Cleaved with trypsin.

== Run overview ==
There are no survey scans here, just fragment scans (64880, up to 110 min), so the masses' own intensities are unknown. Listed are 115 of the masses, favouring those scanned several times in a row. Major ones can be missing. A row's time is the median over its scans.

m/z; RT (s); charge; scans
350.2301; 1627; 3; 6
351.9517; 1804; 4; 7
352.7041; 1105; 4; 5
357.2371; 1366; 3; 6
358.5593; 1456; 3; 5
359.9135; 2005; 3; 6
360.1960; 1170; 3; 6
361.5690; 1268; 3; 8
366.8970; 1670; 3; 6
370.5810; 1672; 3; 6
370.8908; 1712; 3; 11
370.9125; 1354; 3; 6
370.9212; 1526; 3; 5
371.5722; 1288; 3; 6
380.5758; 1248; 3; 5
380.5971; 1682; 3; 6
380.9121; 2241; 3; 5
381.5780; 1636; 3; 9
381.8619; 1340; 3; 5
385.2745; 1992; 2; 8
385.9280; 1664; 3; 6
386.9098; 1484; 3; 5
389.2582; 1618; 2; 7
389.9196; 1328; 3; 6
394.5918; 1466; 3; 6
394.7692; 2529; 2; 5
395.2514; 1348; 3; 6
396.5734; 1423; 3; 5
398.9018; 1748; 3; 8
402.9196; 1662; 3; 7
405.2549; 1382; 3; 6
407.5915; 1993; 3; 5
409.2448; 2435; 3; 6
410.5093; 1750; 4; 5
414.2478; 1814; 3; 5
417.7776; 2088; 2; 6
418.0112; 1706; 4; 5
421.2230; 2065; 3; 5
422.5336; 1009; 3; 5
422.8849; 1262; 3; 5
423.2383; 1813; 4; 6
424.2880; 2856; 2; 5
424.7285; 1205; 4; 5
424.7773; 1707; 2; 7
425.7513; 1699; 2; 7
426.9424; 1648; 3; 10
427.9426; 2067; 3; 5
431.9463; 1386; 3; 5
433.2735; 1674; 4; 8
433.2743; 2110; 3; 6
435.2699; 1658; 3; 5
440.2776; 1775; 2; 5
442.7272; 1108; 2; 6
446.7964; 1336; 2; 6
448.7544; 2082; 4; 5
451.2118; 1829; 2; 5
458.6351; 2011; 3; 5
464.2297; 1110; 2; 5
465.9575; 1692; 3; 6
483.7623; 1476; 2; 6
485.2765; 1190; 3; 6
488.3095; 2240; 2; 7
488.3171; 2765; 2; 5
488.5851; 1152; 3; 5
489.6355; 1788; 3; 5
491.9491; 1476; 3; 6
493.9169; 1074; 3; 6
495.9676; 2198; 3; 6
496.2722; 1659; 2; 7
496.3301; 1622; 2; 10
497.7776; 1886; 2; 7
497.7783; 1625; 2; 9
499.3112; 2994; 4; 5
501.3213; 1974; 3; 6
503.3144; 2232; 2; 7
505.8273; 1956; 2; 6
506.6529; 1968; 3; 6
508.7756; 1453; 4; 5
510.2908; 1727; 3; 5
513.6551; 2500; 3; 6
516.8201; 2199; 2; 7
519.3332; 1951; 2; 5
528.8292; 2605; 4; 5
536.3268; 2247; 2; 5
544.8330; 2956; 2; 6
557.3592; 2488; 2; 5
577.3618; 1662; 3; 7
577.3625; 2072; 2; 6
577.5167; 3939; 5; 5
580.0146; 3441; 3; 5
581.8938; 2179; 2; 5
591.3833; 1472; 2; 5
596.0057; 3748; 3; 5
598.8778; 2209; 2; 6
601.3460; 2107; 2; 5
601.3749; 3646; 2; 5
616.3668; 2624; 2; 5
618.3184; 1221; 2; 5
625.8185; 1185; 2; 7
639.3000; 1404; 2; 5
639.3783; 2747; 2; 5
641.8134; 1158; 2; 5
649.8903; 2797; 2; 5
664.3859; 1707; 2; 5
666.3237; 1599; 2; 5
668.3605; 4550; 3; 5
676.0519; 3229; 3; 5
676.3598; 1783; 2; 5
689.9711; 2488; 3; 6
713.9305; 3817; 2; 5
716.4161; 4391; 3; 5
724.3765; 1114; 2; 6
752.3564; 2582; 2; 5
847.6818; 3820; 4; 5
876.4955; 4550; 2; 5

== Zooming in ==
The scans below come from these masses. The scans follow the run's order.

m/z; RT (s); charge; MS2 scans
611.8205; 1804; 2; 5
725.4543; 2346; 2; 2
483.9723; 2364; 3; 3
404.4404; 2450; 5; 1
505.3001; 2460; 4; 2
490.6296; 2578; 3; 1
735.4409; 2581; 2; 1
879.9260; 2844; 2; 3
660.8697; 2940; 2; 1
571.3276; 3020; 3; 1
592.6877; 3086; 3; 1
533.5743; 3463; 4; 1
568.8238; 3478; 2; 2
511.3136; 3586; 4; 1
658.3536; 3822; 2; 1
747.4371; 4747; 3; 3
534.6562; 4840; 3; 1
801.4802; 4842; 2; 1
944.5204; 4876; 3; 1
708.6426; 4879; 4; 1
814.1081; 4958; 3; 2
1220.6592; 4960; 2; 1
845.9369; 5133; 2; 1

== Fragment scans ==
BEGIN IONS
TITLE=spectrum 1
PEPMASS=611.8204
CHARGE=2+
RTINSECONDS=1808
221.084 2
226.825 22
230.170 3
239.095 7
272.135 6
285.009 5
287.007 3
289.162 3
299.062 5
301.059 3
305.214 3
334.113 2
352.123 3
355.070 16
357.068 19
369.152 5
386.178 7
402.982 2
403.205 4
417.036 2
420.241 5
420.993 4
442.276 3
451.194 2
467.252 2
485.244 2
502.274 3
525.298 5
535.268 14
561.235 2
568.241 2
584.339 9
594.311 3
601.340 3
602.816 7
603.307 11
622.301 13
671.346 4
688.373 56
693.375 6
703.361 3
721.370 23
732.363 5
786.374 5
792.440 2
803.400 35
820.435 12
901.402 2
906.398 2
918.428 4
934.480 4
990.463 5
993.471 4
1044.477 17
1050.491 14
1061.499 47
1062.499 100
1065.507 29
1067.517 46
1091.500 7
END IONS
First choice: (tmtpro)-DDSVVNNR (high)
Fragment annotation: y6 (688.373), y7 (803.400), b4 (721.370), b2 (535.268), b3 (622.301), b5 (820.435), prec-NH3++ (603.307), y3-NH3 (386.178), prec-H2O++ (602.816), a4 (693.375), y2-NH3 (272.135), y7-NH3 (786.374), b1 (420.241), y3 (403.205), y6-NH3 (671.346), b6 (934.480), y5 (601.340), y4 (502.274), y2 (289.162), tag ion (305.214), b4-H2O (703.361), a3 (594.311), y4-NH3 (485.244), a5 (792.440)

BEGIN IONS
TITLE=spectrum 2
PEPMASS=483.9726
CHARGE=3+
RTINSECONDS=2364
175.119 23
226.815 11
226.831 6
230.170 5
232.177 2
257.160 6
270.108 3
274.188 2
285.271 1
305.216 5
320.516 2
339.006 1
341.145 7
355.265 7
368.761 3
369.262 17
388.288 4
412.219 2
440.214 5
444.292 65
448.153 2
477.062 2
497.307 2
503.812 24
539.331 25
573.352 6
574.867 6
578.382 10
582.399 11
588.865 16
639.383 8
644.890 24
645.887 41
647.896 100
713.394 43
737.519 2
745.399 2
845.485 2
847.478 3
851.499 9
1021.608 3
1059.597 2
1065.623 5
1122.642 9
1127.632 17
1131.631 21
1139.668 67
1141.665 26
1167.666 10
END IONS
First choice: (tmtpro)-K(tmtpro)PGDAVVR (high)
Fragment annotation: y4 (444.292), y7 (713.394), b5++ (539.331), b4++ (503.812), y1 (175.119), b1++ (369.262), b6++ (588.865), internal PGDA (341.145), y2-NH3 (257.160), internal PGDAV (440.214), tag ion (305.216), internal PGD (270.108), y2 (274.188), b1 (737.519)

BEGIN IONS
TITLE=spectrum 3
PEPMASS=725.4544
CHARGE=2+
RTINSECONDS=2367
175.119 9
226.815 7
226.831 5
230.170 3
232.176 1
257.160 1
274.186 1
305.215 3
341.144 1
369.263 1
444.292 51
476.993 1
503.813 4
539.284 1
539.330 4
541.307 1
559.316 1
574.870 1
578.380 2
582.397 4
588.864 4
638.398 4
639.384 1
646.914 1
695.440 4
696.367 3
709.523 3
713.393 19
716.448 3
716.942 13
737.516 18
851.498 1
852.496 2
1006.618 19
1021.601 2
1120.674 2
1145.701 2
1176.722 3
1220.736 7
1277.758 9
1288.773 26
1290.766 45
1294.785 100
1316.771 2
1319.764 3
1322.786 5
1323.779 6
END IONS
The same neutral mass as scan 2, at another charge and at about the same time. The peaks in common include that scan's b1, b4++, b5++, b6++, y1, y2, y4 and y7.
First choice: (tmtpro)-K(tmtpro)PGDAVVR (high)
Fragment annotation: y4 (444.292), y7 (713.393), b4 (1006.618), b1 (737.516), prec-NH3++ (716.942), y1 (175.119), b5++ (539.330), b4++ (503.813), b6++ (588.864), b7++ (638.398), prec-H2O++ (716.448), b6 (1176.722), a1 (709.523), y7-NH3 (696.367), tag ion (305.215), y5-H2O (541.307), y5 (559.316), y2 (274.186), internal PGDA (341.144), internal PGDAVV (539.284), y2-NH3 (257.160)

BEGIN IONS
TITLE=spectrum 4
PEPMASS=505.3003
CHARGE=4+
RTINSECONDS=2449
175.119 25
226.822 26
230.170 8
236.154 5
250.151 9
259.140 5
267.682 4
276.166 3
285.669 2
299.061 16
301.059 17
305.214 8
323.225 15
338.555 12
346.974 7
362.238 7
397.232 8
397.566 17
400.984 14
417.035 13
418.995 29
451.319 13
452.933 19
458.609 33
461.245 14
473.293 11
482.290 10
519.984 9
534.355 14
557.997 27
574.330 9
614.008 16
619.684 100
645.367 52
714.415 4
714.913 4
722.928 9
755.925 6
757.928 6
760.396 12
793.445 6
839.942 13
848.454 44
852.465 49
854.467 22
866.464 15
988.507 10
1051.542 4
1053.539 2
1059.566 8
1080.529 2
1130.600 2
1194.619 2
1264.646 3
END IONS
First choice: (tmtpro)-K(tmtpro)HRVEDALNATR (high)
Fragment annotation: y6 (645.367), b6+++ (458.609), b9+++ (557.997), y1 (175.119), y4 (461.245), y7 (760.396), y9 (988.507), b7+++ (482.290), b8+++ (519.984), b7++ (722.928), y5 (574.330), tag ion (305.214), y2-NH3 (259.140), b7-NH3++ isotope (714.913), b7-NH3++ (714.415), y2 (276.166), y11-NH3 (1264.646)

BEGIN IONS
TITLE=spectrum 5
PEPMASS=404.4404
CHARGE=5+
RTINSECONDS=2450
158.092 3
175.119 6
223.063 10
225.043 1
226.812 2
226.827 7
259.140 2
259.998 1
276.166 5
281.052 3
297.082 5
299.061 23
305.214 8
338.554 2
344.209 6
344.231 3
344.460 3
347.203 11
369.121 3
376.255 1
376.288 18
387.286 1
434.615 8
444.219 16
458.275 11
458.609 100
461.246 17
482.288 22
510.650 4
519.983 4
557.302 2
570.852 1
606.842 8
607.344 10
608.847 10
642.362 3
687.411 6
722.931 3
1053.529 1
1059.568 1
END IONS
The same neutral mass as scan 4, in a different charge state and at about the same time. Shared peaks include scan 4's b6+++, b7++, b7+++, b8+++, y1, y2 and y4.
First choice: (tmtpro)-K(tmtpro)HRVEDALNATR (high)
Fragment annotation: b6+++ (458.609), b7+++ (482.288), y4 (461.246), y4-NH3 (444.219), y3 (347.203), tag ion (305.214), b6++ (687.411), y1 (175.119), y2 (276.166), b8+++ (519.983), b7++ (722.931), b3+++ (344.231), y1-NH3 (158.092), y5-NH3 (557.302), y2-NH3 (259.140)

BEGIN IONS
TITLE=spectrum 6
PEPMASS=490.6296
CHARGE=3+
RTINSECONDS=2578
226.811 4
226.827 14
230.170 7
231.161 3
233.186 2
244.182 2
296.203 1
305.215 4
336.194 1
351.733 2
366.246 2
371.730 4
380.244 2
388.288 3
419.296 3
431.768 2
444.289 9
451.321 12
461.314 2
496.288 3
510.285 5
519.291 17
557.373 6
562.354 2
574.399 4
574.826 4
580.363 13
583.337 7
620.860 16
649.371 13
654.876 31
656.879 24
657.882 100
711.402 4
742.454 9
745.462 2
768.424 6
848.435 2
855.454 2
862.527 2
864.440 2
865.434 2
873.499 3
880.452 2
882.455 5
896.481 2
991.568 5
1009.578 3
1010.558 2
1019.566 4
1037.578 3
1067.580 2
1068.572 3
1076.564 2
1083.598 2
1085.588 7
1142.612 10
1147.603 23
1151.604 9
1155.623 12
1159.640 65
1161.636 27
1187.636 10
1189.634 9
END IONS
First choice: (tmtpro)-RIQGMEK(tmtpro) (high)
Fragment annotation: y2 (580.363), y1 (451.321), b4-NH3 (742.454), b2-NH3 (557.373), y4 (768.424), a6 (991.568), b6++ (510.285), b6 (1019.566), b2 (574.399), b4-NH3++ (371.730), tag ion (305.215), y3 (711.402), b1++ (231.161), y6 (1009.578), b5-NH3 (873.499), y5 (896.481), y2-H2O (562.354), b4++ (380.244), b1 (461.314), b3++ (351.733)

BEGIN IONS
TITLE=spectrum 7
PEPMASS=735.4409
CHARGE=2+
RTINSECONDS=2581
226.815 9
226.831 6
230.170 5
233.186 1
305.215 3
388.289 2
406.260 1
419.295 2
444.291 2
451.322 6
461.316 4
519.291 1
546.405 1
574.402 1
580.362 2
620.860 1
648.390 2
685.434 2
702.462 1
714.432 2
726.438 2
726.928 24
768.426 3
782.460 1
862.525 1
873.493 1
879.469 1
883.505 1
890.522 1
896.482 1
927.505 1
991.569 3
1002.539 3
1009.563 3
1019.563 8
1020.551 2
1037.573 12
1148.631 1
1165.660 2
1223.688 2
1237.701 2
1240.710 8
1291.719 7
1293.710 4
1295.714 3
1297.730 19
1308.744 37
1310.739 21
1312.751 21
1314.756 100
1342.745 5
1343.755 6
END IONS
The same neutral mass as scan 6, in a different charge state and at about the same time. Recurring here: scan 6's b1, b2, b6, y1, y2, y4, y5 and y6.
First choice: (tmtpro)-RIQGMEK(tmtpro) (high)
Fragment annotation: prec-NH3++ (726.928), b6 (1019.563), y1 (451.322), b1 (461.316), y6 (1009.563), y6-H2O (991.569), y4 (768.426), b6-NH3 (1002.539), tag ion (305.215), b3-NH3 (685.434), prec-H2O++ (726.438), y2 (580.362), y5 (896.482), a5 (862.525), b5 (890.522), a2 (546.405), y5-NH3 (879.469), b2 (574.402), b3 (702.462), b5-NH3 (873.493)

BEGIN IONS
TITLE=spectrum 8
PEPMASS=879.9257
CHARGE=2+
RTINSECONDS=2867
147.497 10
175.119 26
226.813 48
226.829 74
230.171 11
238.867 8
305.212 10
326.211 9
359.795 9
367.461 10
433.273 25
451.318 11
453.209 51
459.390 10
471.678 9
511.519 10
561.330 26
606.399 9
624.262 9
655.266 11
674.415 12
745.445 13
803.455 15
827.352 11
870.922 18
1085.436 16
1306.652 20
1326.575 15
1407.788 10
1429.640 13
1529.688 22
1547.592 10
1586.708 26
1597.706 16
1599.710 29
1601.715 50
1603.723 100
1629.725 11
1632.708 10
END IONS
First choice: (tmtpro)-QQIEEATSDYDR (high)
Fragment annotation: y3 (453.209), y1 (175.119), b2 (561.330), b1 (433.273), b9 (1306.652), prec-H2O++ (870.922), y9 (1085.436), y11 (1326.575), b4 (803.455), b3 (674.415), y7 (827.352), y5 (655.266), tag ion (305.212)

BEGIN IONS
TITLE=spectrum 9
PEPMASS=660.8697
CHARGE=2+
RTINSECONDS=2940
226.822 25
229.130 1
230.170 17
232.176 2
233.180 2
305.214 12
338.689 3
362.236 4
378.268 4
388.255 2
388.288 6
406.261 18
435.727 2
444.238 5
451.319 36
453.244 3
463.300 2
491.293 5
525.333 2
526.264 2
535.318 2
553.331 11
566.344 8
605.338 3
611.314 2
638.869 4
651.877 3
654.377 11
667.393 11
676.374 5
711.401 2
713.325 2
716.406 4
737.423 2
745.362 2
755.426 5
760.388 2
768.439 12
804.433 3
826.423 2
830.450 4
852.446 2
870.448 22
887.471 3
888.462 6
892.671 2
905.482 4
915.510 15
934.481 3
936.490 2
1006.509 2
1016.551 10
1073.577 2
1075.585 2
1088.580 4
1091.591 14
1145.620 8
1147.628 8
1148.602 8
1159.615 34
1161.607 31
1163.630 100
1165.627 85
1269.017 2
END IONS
First choice: (tmtpro)-WNAQTVAAR (fairly high)
Fragment annotation: tag ion (305.214), b5-NH3 (888.462), b3 (676.374), b1 (491.293), y8 (830.450), y7 (716.406), b5 (905.482), b4 (804.433), b5-H2O (887.471), b2 (605.338), b7 (1075.585), a1 (463.300), y2-NH3 (229.130)

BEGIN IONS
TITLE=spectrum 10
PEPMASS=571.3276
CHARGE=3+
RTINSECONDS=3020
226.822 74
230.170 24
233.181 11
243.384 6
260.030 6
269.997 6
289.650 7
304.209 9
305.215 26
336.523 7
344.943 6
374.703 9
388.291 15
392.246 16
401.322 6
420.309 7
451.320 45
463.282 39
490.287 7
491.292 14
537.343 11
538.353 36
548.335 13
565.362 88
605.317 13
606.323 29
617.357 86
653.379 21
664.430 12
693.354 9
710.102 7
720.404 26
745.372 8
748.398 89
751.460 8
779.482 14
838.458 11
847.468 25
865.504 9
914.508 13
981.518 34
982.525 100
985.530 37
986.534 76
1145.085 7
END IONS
First choice: (tmtpro)-SAPGMVNSVNK(tmtpro) (high)
Fragment annotation: b5 (748.398), y2 (565.362), b4 (617.357), y1 (451.320), b2 (463.282), tag ion (305.215), a5 (720.404), b6 (847.468), b1 (392.246), y2-NH3 (548.335), y3 (664.430), y5 (865.504), y4 (751.460)

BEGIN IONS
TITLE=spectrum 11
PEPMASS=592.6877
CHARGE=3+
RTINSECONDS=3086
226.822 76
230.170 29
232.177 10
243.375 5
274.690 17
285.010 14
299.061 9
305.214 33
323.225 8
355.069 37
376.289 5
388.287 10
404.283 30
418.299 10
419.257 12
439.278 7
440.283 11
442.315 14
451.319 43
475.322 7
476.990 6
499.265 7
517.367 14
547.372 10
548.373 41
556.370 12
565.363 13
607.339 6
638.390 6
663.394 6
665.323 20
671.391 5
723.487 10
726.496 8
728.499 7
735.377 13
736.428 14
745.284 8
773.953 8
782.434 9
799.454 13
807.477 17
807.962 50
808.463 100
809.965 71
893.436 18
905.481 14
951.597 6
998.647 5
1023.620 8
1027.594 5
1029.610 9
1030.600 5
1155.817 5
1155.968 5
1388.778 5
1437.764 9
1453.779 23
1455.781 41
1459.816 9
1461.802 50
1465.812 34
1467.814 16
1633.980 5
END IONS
First choice: (tmtpro)-NMDLDK(tmtpro)K(tmtpro) (fairly high)
Fragment annotation: y1 (451.319), tag ion (305.214), b3 (665.323), b5 (893.436), y2++ (442.315), b1 (419.257), y4++ (556.370), y3 (998.647)

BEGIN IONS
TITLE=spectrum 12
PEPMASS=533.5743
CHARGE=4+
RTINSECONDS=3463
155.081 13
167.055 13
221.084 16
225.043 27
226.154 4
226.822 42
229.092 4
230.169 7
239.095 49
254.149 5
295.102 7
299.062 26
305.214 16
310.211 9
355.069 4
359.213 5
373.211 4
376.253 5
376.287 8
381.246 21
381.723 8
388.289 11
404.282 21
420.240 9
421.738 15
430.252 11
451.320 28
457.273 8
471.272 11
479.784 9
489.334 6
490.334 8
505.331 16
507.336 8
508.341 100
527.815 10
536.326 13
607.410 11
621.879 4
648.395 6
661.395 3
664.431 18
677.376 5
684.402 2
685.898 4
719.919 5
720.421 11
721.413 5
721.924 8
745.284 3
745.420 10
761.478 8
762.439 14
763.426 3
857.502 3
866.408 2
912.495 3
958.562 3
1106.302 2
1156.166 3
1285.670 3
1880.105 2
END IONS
First choice: TK(tmtpro)NNPVLIGEPGVGK(tmtpro) (high)
Fragment annotation: y2 (508.341), y1 (451.320), y5++ (381.246), y4 (664.431), tag ion (305.214), b5-NH3++ (421.738), b4 (762.439), b7++ (536.326), internal PG (155.081), y3 (607.410), b6-NH3++ (471.272), b5++ (430.252), b7-NH3++ (527.815), b4-NH3 (745.420), internal PVL (310.211), b6++ (479.784), y5 (761.478), b4++ (381.723), b3 (648.395), internal PGV (254.149), b10-NH3++ (677.376), b4-NH3++ (373.211), internal NN (229.092), b10++ (685.898), b6 (958.562), internal K(tmtpro)NN (661.395)

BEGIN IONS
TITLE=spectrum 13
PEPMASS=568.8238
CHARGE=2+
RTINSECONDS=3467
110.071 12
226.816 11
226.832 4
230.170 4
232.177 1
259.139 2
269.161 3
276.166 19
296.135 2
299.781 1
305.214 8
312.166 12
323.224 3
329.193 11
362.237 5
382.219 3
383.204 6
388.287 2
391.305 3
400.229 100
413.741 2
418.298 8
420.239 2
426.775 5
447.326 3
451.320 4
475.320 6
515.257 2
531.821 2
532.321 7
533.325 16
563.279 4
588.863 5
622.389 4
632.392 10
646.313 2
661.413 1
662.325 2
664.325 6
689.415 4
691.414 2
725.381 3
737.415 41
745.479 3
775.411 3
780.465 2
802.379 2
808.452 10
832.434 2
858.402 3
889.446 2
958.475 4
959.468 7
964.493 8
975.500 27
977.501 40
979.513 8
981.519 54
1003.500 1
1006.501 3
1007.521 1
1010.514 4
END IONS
First choice: (tmtpro)-GLFDAPGR (high)
Fragment annotation: y4 (400.229), b4 (737.415), y3-NH3 (312.166), y3 (329.193), b5 (808.452), tag ion (305.214), b2 (475.320), y4-NH3 (383.204), b1 (362.237), b3 (622.389), y7 (775.411), y4-H2O (382.219), a2 (447.326), y6 (662.325), y5 (515.257)

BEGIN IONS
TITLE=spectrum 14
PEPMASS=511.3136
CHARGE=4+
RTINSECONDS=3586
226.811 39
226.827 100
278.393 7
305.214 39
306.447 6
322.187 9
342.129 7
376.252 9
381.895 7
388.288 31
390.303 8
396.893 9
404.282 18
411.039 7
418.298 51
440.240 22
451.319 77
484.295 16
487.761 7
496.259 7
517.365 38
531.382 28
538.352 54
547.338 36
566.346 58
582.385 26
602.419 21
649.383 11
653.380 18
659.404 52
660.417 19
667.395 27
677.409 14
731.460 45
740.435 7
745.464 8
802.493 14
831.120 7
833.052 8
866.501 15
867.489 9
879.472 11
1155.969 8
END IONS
First choice: (tmtpro)-LEIAK(tmtpro)PEDSK(tmtpro) (high)
Fragment annotation: y1 (451.319), y2 (538.352), internal K(tmtpro)PE (659.404), b1 (418.298), b4 (731.460), tag ion (305.214), b2 (547.338), b5++ (582.385), y5++ (440.240), b3 (660.417), y3 (653.380), y5 (879.472), a1 (390.303), internal PED (342.129)

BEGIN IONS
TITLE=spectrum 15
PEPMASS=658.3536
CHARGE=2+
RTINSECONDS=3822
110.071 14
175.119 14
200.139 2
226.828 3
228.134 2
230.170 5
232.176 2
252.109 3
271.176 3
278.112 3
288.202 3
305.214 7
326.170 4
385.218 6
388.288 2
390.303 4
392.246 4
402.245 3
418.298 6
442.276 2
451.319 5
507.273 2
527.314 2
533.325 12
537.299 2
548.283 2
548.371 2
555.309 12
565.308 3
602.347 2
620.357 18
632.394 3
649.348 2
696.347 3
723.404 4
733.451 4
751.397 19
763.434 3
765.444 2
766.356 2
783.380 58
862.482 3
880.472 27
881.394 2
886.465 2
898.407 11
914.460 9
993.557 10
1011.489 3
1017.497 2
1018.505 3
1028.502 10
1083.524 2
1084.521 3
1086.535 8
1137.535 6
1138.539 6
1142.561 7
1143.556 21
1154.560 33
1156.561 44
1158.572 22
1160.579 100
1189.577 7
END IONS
First choice: (tmtpro)-IDSMYNLR (high)
Fragment annotation: y6 (783.380), b4 (751.397), b3 (620.357), y1 (175.119), b2 (533.325), y7 (898.407), b6 (1028.502), b5 (914.460), tag ion (305.214), b1 (418.298), y3-NH3 (385.218), a1 (390.303), a4 (723.404), y4 (565.308), y2-NH3 (271.176), y2 (288.202), y5 (696.347), y3 (402.245), prec-H2O++ (649.348), a5 (886.465), y4-NH3 (548.283), b3-H2O (602.347), y6-NH3 (766.356)

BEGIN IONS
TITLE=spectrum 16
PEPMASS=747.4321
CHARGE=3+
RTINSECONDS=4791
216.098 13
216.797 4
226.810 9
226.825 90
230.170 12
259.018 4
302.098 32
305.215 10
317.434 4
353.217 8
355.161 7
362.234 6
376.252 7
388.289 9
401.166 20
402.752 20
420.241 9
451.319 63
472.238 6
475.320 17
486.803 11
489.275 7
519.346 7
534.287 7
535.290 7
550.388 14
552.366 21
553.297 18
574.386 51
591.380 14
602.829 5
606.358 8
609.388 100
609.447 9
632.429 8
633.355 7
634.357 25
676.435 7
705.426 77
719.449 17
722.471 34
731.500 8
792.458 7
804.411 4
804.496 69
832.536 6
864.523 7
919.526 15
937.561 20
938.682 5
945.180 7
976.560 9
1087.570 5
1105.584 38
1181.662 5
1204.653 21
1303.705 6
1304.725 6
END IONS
First choice: (tmtpro)-GLVMVN(deam)GEVVSQLGTK(tmtpro) (high)
Fragment annotation: y3 (609.388), b4 (705.426), b5 (804.496), y1 (451.319), b3 (574.386), b8 (1105.584), y4 (722.471), internal N(deam)GE (302.098), b9 (1204.653), y2 (552.366), y6 (937.561), internal VN(deam)GE (401.166), b2 (475.320), b6 (919.526), y3-H2O (591.380), internal SQ (216.098), tag ion (305.215), b1 (362.234), y10-NH3 (1304.725), b8-H2O (1087.570)

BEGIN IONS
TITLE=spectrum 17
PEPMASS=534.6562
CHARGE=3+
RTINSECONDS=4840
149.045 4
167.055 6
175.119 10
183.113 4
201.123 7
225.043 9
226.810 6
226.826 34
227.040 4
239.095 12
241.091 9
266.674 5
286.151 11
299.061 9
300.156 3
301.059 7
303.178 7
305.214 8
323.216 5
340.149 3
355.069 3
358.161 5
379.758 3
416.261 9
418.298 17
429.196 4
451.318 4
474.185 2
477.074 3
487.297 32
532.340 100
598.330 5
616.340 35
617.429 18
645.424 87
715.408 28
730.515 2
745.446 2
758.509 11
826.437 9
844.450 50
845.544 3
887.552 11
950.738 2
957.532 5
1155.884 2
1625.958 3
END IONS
First choice: (tmtpro)-LNLIEVEAIQR (high)
Fragment annotation: b2 (532.340), b3 (645.424), y7 (844.450), y5 (616.340), y4 (487.297), y6 (715.408), a3 (617.429), b1 (418.298), b5 (887.552), y2-NH3 (286.151), b4 (758.509), y1 (175.119), y7-H2O (826.437), y3 (416.261), tag ion (305.214), y2 (303.178), y8 (957.532), y5-H2O (598.330), internal EVE (358.161), internal EVEA (429.196), internal EVE-H2O (340.149), internal VEA (300.156), a4 (730.515)

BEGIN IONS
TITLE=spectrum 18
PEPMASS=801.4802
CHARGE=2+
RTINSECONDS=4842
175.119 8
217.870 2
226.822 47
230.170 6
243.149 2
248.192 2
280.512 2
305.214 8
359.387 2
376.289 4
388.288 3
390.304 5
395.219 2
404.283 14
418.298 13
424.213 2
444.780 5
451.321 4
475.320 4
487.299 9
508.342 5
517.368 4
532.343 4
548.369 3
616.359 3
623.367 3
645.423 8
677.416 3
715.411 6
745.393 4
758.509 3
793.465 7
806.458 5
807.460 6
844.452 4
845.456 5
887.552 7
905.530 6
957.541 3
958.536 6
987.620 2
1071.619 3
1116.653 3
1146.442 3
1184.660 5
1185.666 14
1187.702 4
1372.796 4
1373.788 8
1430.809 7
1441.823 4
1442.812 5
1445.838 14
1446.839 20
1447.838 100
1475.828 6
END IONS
The same neutral mass as scan 17, at another charge and at about the same time. The peaks in common include scan 17's b3, b4, b5, y1, y4, y6, y7 and y8.
First choice: (tmtpro)-LNLIEVEAIQR (high)
Fragment annotation: b1 (418.298), y4 (487.299), tag ion (305.214), b3 (645.423), y1 (175.119), b5 (887.552), y6 (715.411), a1 (390.304), y10 (1184.660), b2 (532.343), y7 (844.452), y8 (957.541), b4 (758.509)

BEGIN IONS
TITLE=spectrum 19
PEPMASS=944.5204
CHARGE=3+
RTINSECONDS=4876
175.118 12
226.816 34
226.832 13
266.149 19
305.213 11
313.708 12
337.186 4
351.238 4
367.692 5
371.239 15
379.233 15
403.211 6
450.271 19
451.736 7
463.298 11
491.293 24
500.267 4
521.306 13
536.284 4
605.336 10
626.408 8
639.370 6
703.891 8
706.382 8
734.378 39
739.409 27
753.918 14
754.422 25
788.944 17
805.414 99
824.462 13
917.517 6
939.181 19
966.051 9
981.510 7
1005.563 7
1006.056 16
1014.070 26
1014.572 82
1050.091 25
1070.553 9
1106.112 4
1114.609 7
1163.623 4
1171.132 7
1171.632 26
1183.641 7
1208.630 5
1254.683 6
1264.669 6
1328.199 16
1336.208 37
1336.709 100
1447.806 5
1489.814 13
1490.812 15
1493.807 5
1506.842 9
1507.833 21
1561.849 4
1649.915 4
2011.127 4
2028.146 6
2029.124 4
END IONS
First choice: (tmtpro)-WNEAPPALAAPALNLNEEVRPVR (high)
Fragment annotation: b4 (805.414), b3 (734.378), y19++ (1014.070), b1 (491.293), internal APP (266.149), internal PPALA (450.271), internal PPAL (379.233), y13-NH3 isotope (1490.812), y3 (371.239), y13++ (753.918), internal PPALAA (521.306), y13-NH3 (1489.814), y1 (175.118), y5++ (313.708), a1 (463.298), tag ion (305.213), b2 (605.336), y13 (1506.842), b7 (1070.553), a3 (706.382), y5 (626.408), b8 (1183.641), b6-H2O (981.510), y19-NH3++ (1005.563), y22++ (1171.132), b9 (1254.683), y10-NH3 (1208.630), b12 (1493.807), internal APPA (337.186)

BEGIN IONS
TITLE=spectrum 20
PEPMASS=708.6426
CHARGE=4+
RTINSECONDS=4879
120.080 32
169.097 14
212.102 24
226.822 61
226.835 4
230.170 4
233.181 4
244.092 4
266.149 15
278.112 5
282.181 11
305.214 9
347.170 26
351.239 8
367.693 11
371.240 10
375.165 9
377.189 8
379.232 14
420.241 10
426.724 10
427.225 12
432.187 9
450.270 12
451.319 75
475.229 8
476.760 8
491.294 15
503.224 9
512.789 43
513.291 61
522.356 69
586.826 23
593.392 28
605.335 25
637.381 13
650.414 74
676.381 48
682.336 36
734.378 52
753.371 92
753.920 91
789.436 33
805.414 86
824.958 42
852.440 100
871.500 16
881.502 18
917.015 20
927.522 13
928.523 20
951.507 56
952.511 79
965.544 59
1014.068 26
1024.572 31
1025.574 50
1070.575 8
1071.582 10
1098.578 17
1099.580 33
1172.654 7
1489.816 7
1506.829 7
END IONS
Same neutral mass as scan 19, at another charge and at about the same time. The peaks in common include that scan's b1, b2, b3, b4, y3, y13, y13++ and y19++.
First choice: (tmtpro)-WNEAPPALAAPALNLNEEVRPVR (high)
Fragment annotation: y13++ (753.920), b4 (805.414), y18++ (965.544), b3 (734.378), y19+++ (676.381), y15++ (824.958), y14++ (789.436), y19++ (1014.068), b2 (605.335), y17++ (917.015), y16++ (881.502), internal APP (266.149), b1 (491.294), internal PPAL (379.232), internal PPALA (450.270), internal PAL (282.181), y3 (371.240), tag ion (305.214), y13 (1506.829), y13-NH3 (1489.816)
Looks chimeric with: (tmtpro)-DFDAVVFPGGYGAAK(tmtpro) (3+), giving y1 (451.319), y2 (522.356), y3 (593.392), y4 (650.414), b3 (682.336), b4 (753.371), b5 (852.440), y7 (927.522), b6 (951.507), y8 (1024.572), b7 (1098.578)

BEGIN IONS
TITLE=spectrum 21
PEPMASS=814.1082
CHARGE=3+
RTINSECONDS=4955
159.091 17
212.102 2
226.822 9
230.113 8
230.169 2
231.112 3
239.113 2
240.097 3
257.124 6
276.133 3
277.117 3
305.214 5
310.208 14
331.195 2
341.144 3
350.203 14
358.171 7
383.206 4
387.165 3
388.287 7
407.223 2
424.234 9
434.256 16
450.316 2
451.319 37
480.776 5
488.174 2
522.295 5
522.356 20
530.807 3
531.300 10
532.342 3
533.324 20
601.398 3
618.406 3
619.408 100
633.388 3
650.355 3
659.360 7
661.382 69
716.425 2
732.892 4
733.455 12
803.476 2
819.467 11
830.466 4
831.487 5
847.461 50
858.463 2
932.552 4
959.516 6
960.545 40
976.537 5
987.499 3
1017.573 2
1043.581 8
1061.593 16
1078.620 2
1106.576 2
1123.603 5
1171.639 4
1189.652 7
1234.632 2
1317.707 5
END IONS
First choice: (tmtpro)-EVQWLTQQFENNPAK(tmtpro) (high)
Fragment annotation: y3 (619.408), b3 (661.382), b4 (847.461), b5 (960.545), y1 (451.319), b2 (533.324), y2 (522.356), imm(W) (159.091), b6 (1061.593), b1 (434.256), y3++ (310.208), y4 (733.455), a4 (819.467), b6-H2O (1043.581), internal TQ (230.113), internal TQQ (358.171), b7 (1189.652), y6-NH3 (959.516), internal QQ (257.124), tag ion (305.214), y6 (976.537), b8 (1317.707), y7 (1123.603), y5-NH3 (830.466), a5 (932.552), b7-H2O (1171.639), a3 (633.388), internal FE (277.117), y3-H2O (601.398), internal QF (276.133), internal NP (212.102), y7-NH3 (1106.576), y8-NH3 (1234.632), y4-NH3 (716.425)

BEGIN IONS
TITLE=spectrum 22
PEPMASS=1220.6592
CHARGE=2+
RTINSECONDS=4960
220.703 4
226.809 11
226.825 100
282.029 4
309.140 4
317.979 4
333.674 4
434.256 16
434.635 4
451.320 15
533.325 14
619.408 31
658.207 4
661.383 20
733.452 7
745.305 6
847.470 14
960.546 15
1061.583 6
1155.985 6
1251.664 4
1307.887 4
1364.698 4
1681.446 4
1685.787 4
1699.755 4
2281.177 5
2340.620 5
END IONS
The same neutral mass as scan 21, in a different charge state and at about the same time. Shared peaks include scan 21's b1, b2, b3, b4, b5, y1, y3 and y4.
First choice: (tmtpro)-EVQWLTQQFENNPAK(tmtpro) (high)
Fragment annotation: y3 (619.408), b3 (661.383), b1 (434.256), b5 (960.546), y1 (451.320), b4 (847.470), b2 (533.325), y4 (733.452), y8 (1251.664)

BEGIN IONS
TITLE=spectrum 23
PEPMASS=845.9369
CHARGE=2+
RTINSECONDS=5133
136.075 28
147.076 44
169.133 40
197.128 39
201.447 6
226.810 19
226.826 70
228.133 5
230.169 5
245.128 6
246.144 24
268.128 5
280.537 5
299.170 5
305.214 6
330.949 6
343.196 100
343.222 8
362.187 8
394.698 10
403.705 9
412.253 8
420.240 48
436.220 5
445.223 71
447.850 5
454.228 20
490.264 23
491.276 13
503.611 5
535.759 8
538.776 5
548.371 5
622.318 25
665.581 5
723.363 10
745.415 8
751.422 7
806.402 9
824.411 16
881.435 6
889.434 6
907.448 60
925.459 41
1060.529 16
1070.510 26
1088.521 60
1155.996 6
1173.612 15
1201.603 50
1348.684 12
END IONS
First choice: (tmtpro)-N(deam)AMTTTYLFPVQ (high)
Fragment annotation: y3 (343.196), b7 (1088.521), b6-H2O (907.448), b8 (1201.603), b1 (420.240), y1 (147.076), b6 (925.459), internal PV-CO (169.133), internal PV (197.128), imm(Y) (136.075), b7-H2O (1070.510), b3 (622.318), y2 (246.144), y4 (490.264), a7 (1060.529), b5 (824.411), a8 (1173.612), b2 (491.276), b9 (1348.684), b4 (723.363), b5-H2O (806.402), internal FP (245.128), tag ion (305.214), y2-H2O (228.133)

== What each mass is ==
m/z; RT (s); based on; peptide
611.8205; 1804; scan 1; (tmtpro)-DDSVVNNR
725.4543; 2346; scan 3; (tmtpro)-K(tmtpro)PGDAVVR
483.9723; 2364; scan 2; (tmtpro)-K(tmtpro)PGDAVVR
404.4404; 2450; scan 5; (tmtpro)-K(tmtpro)HRVEDALNATR
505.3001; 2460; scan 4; (tmtpro)-K(tmtpro)HRVEDALNATR
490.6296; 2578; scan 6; (tmtpro)-RIQGMEK(tmtpro)
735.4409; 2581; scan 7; (tmtpro)-RIQGMEK(tmtpro)
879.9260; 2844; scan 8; (tmtpro)-QQIEEATSDYDR
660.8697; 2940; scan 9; (tmtpro)-WNAQTVAAR
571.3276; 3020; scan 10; (tmtpro)-SAPGMVNSVNK(tmtpro)
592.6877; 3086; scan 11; (tmtpro)-NMDLDK(tmtpro)K(tmtpro)
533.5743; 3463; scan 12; TK(tmtpro)NNPVLIGEPGVGK(tmtpro)
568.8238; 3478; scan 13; (tmtpro)-GLFDAPGR
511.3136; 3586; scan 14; (tmtpro)-LEIAK(tmtpro)PEDSK(tmtpro)
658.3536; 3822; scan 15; (tmtpro)-IDSMYNLR
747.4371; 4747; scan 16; (tmtpro)-GLVMVN(deam)GEVVSQLGTK(tmtpro)
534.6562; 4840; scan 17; (tmtpro)-LNLIEVEAIQR
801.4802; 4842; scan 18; (tmtpro)-LNLIEVEAIQR
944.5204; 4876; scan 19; (tmtpro)-WNEAPPALAAPALNLNEEVRPVR
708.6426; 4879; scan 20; (tmtpro)-WNEAPPALAAPALNLNEEVRPVR
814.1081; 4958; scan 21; (tmtpro)-EVQWLTQQFENNPAK(tmtpro)
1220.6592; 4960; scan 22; (tmtpro)-EVQWLTQQFENNPAK(tmtpro)
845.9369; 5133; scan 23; (tmtpro)-N(deam)AMTTTYLFPVQ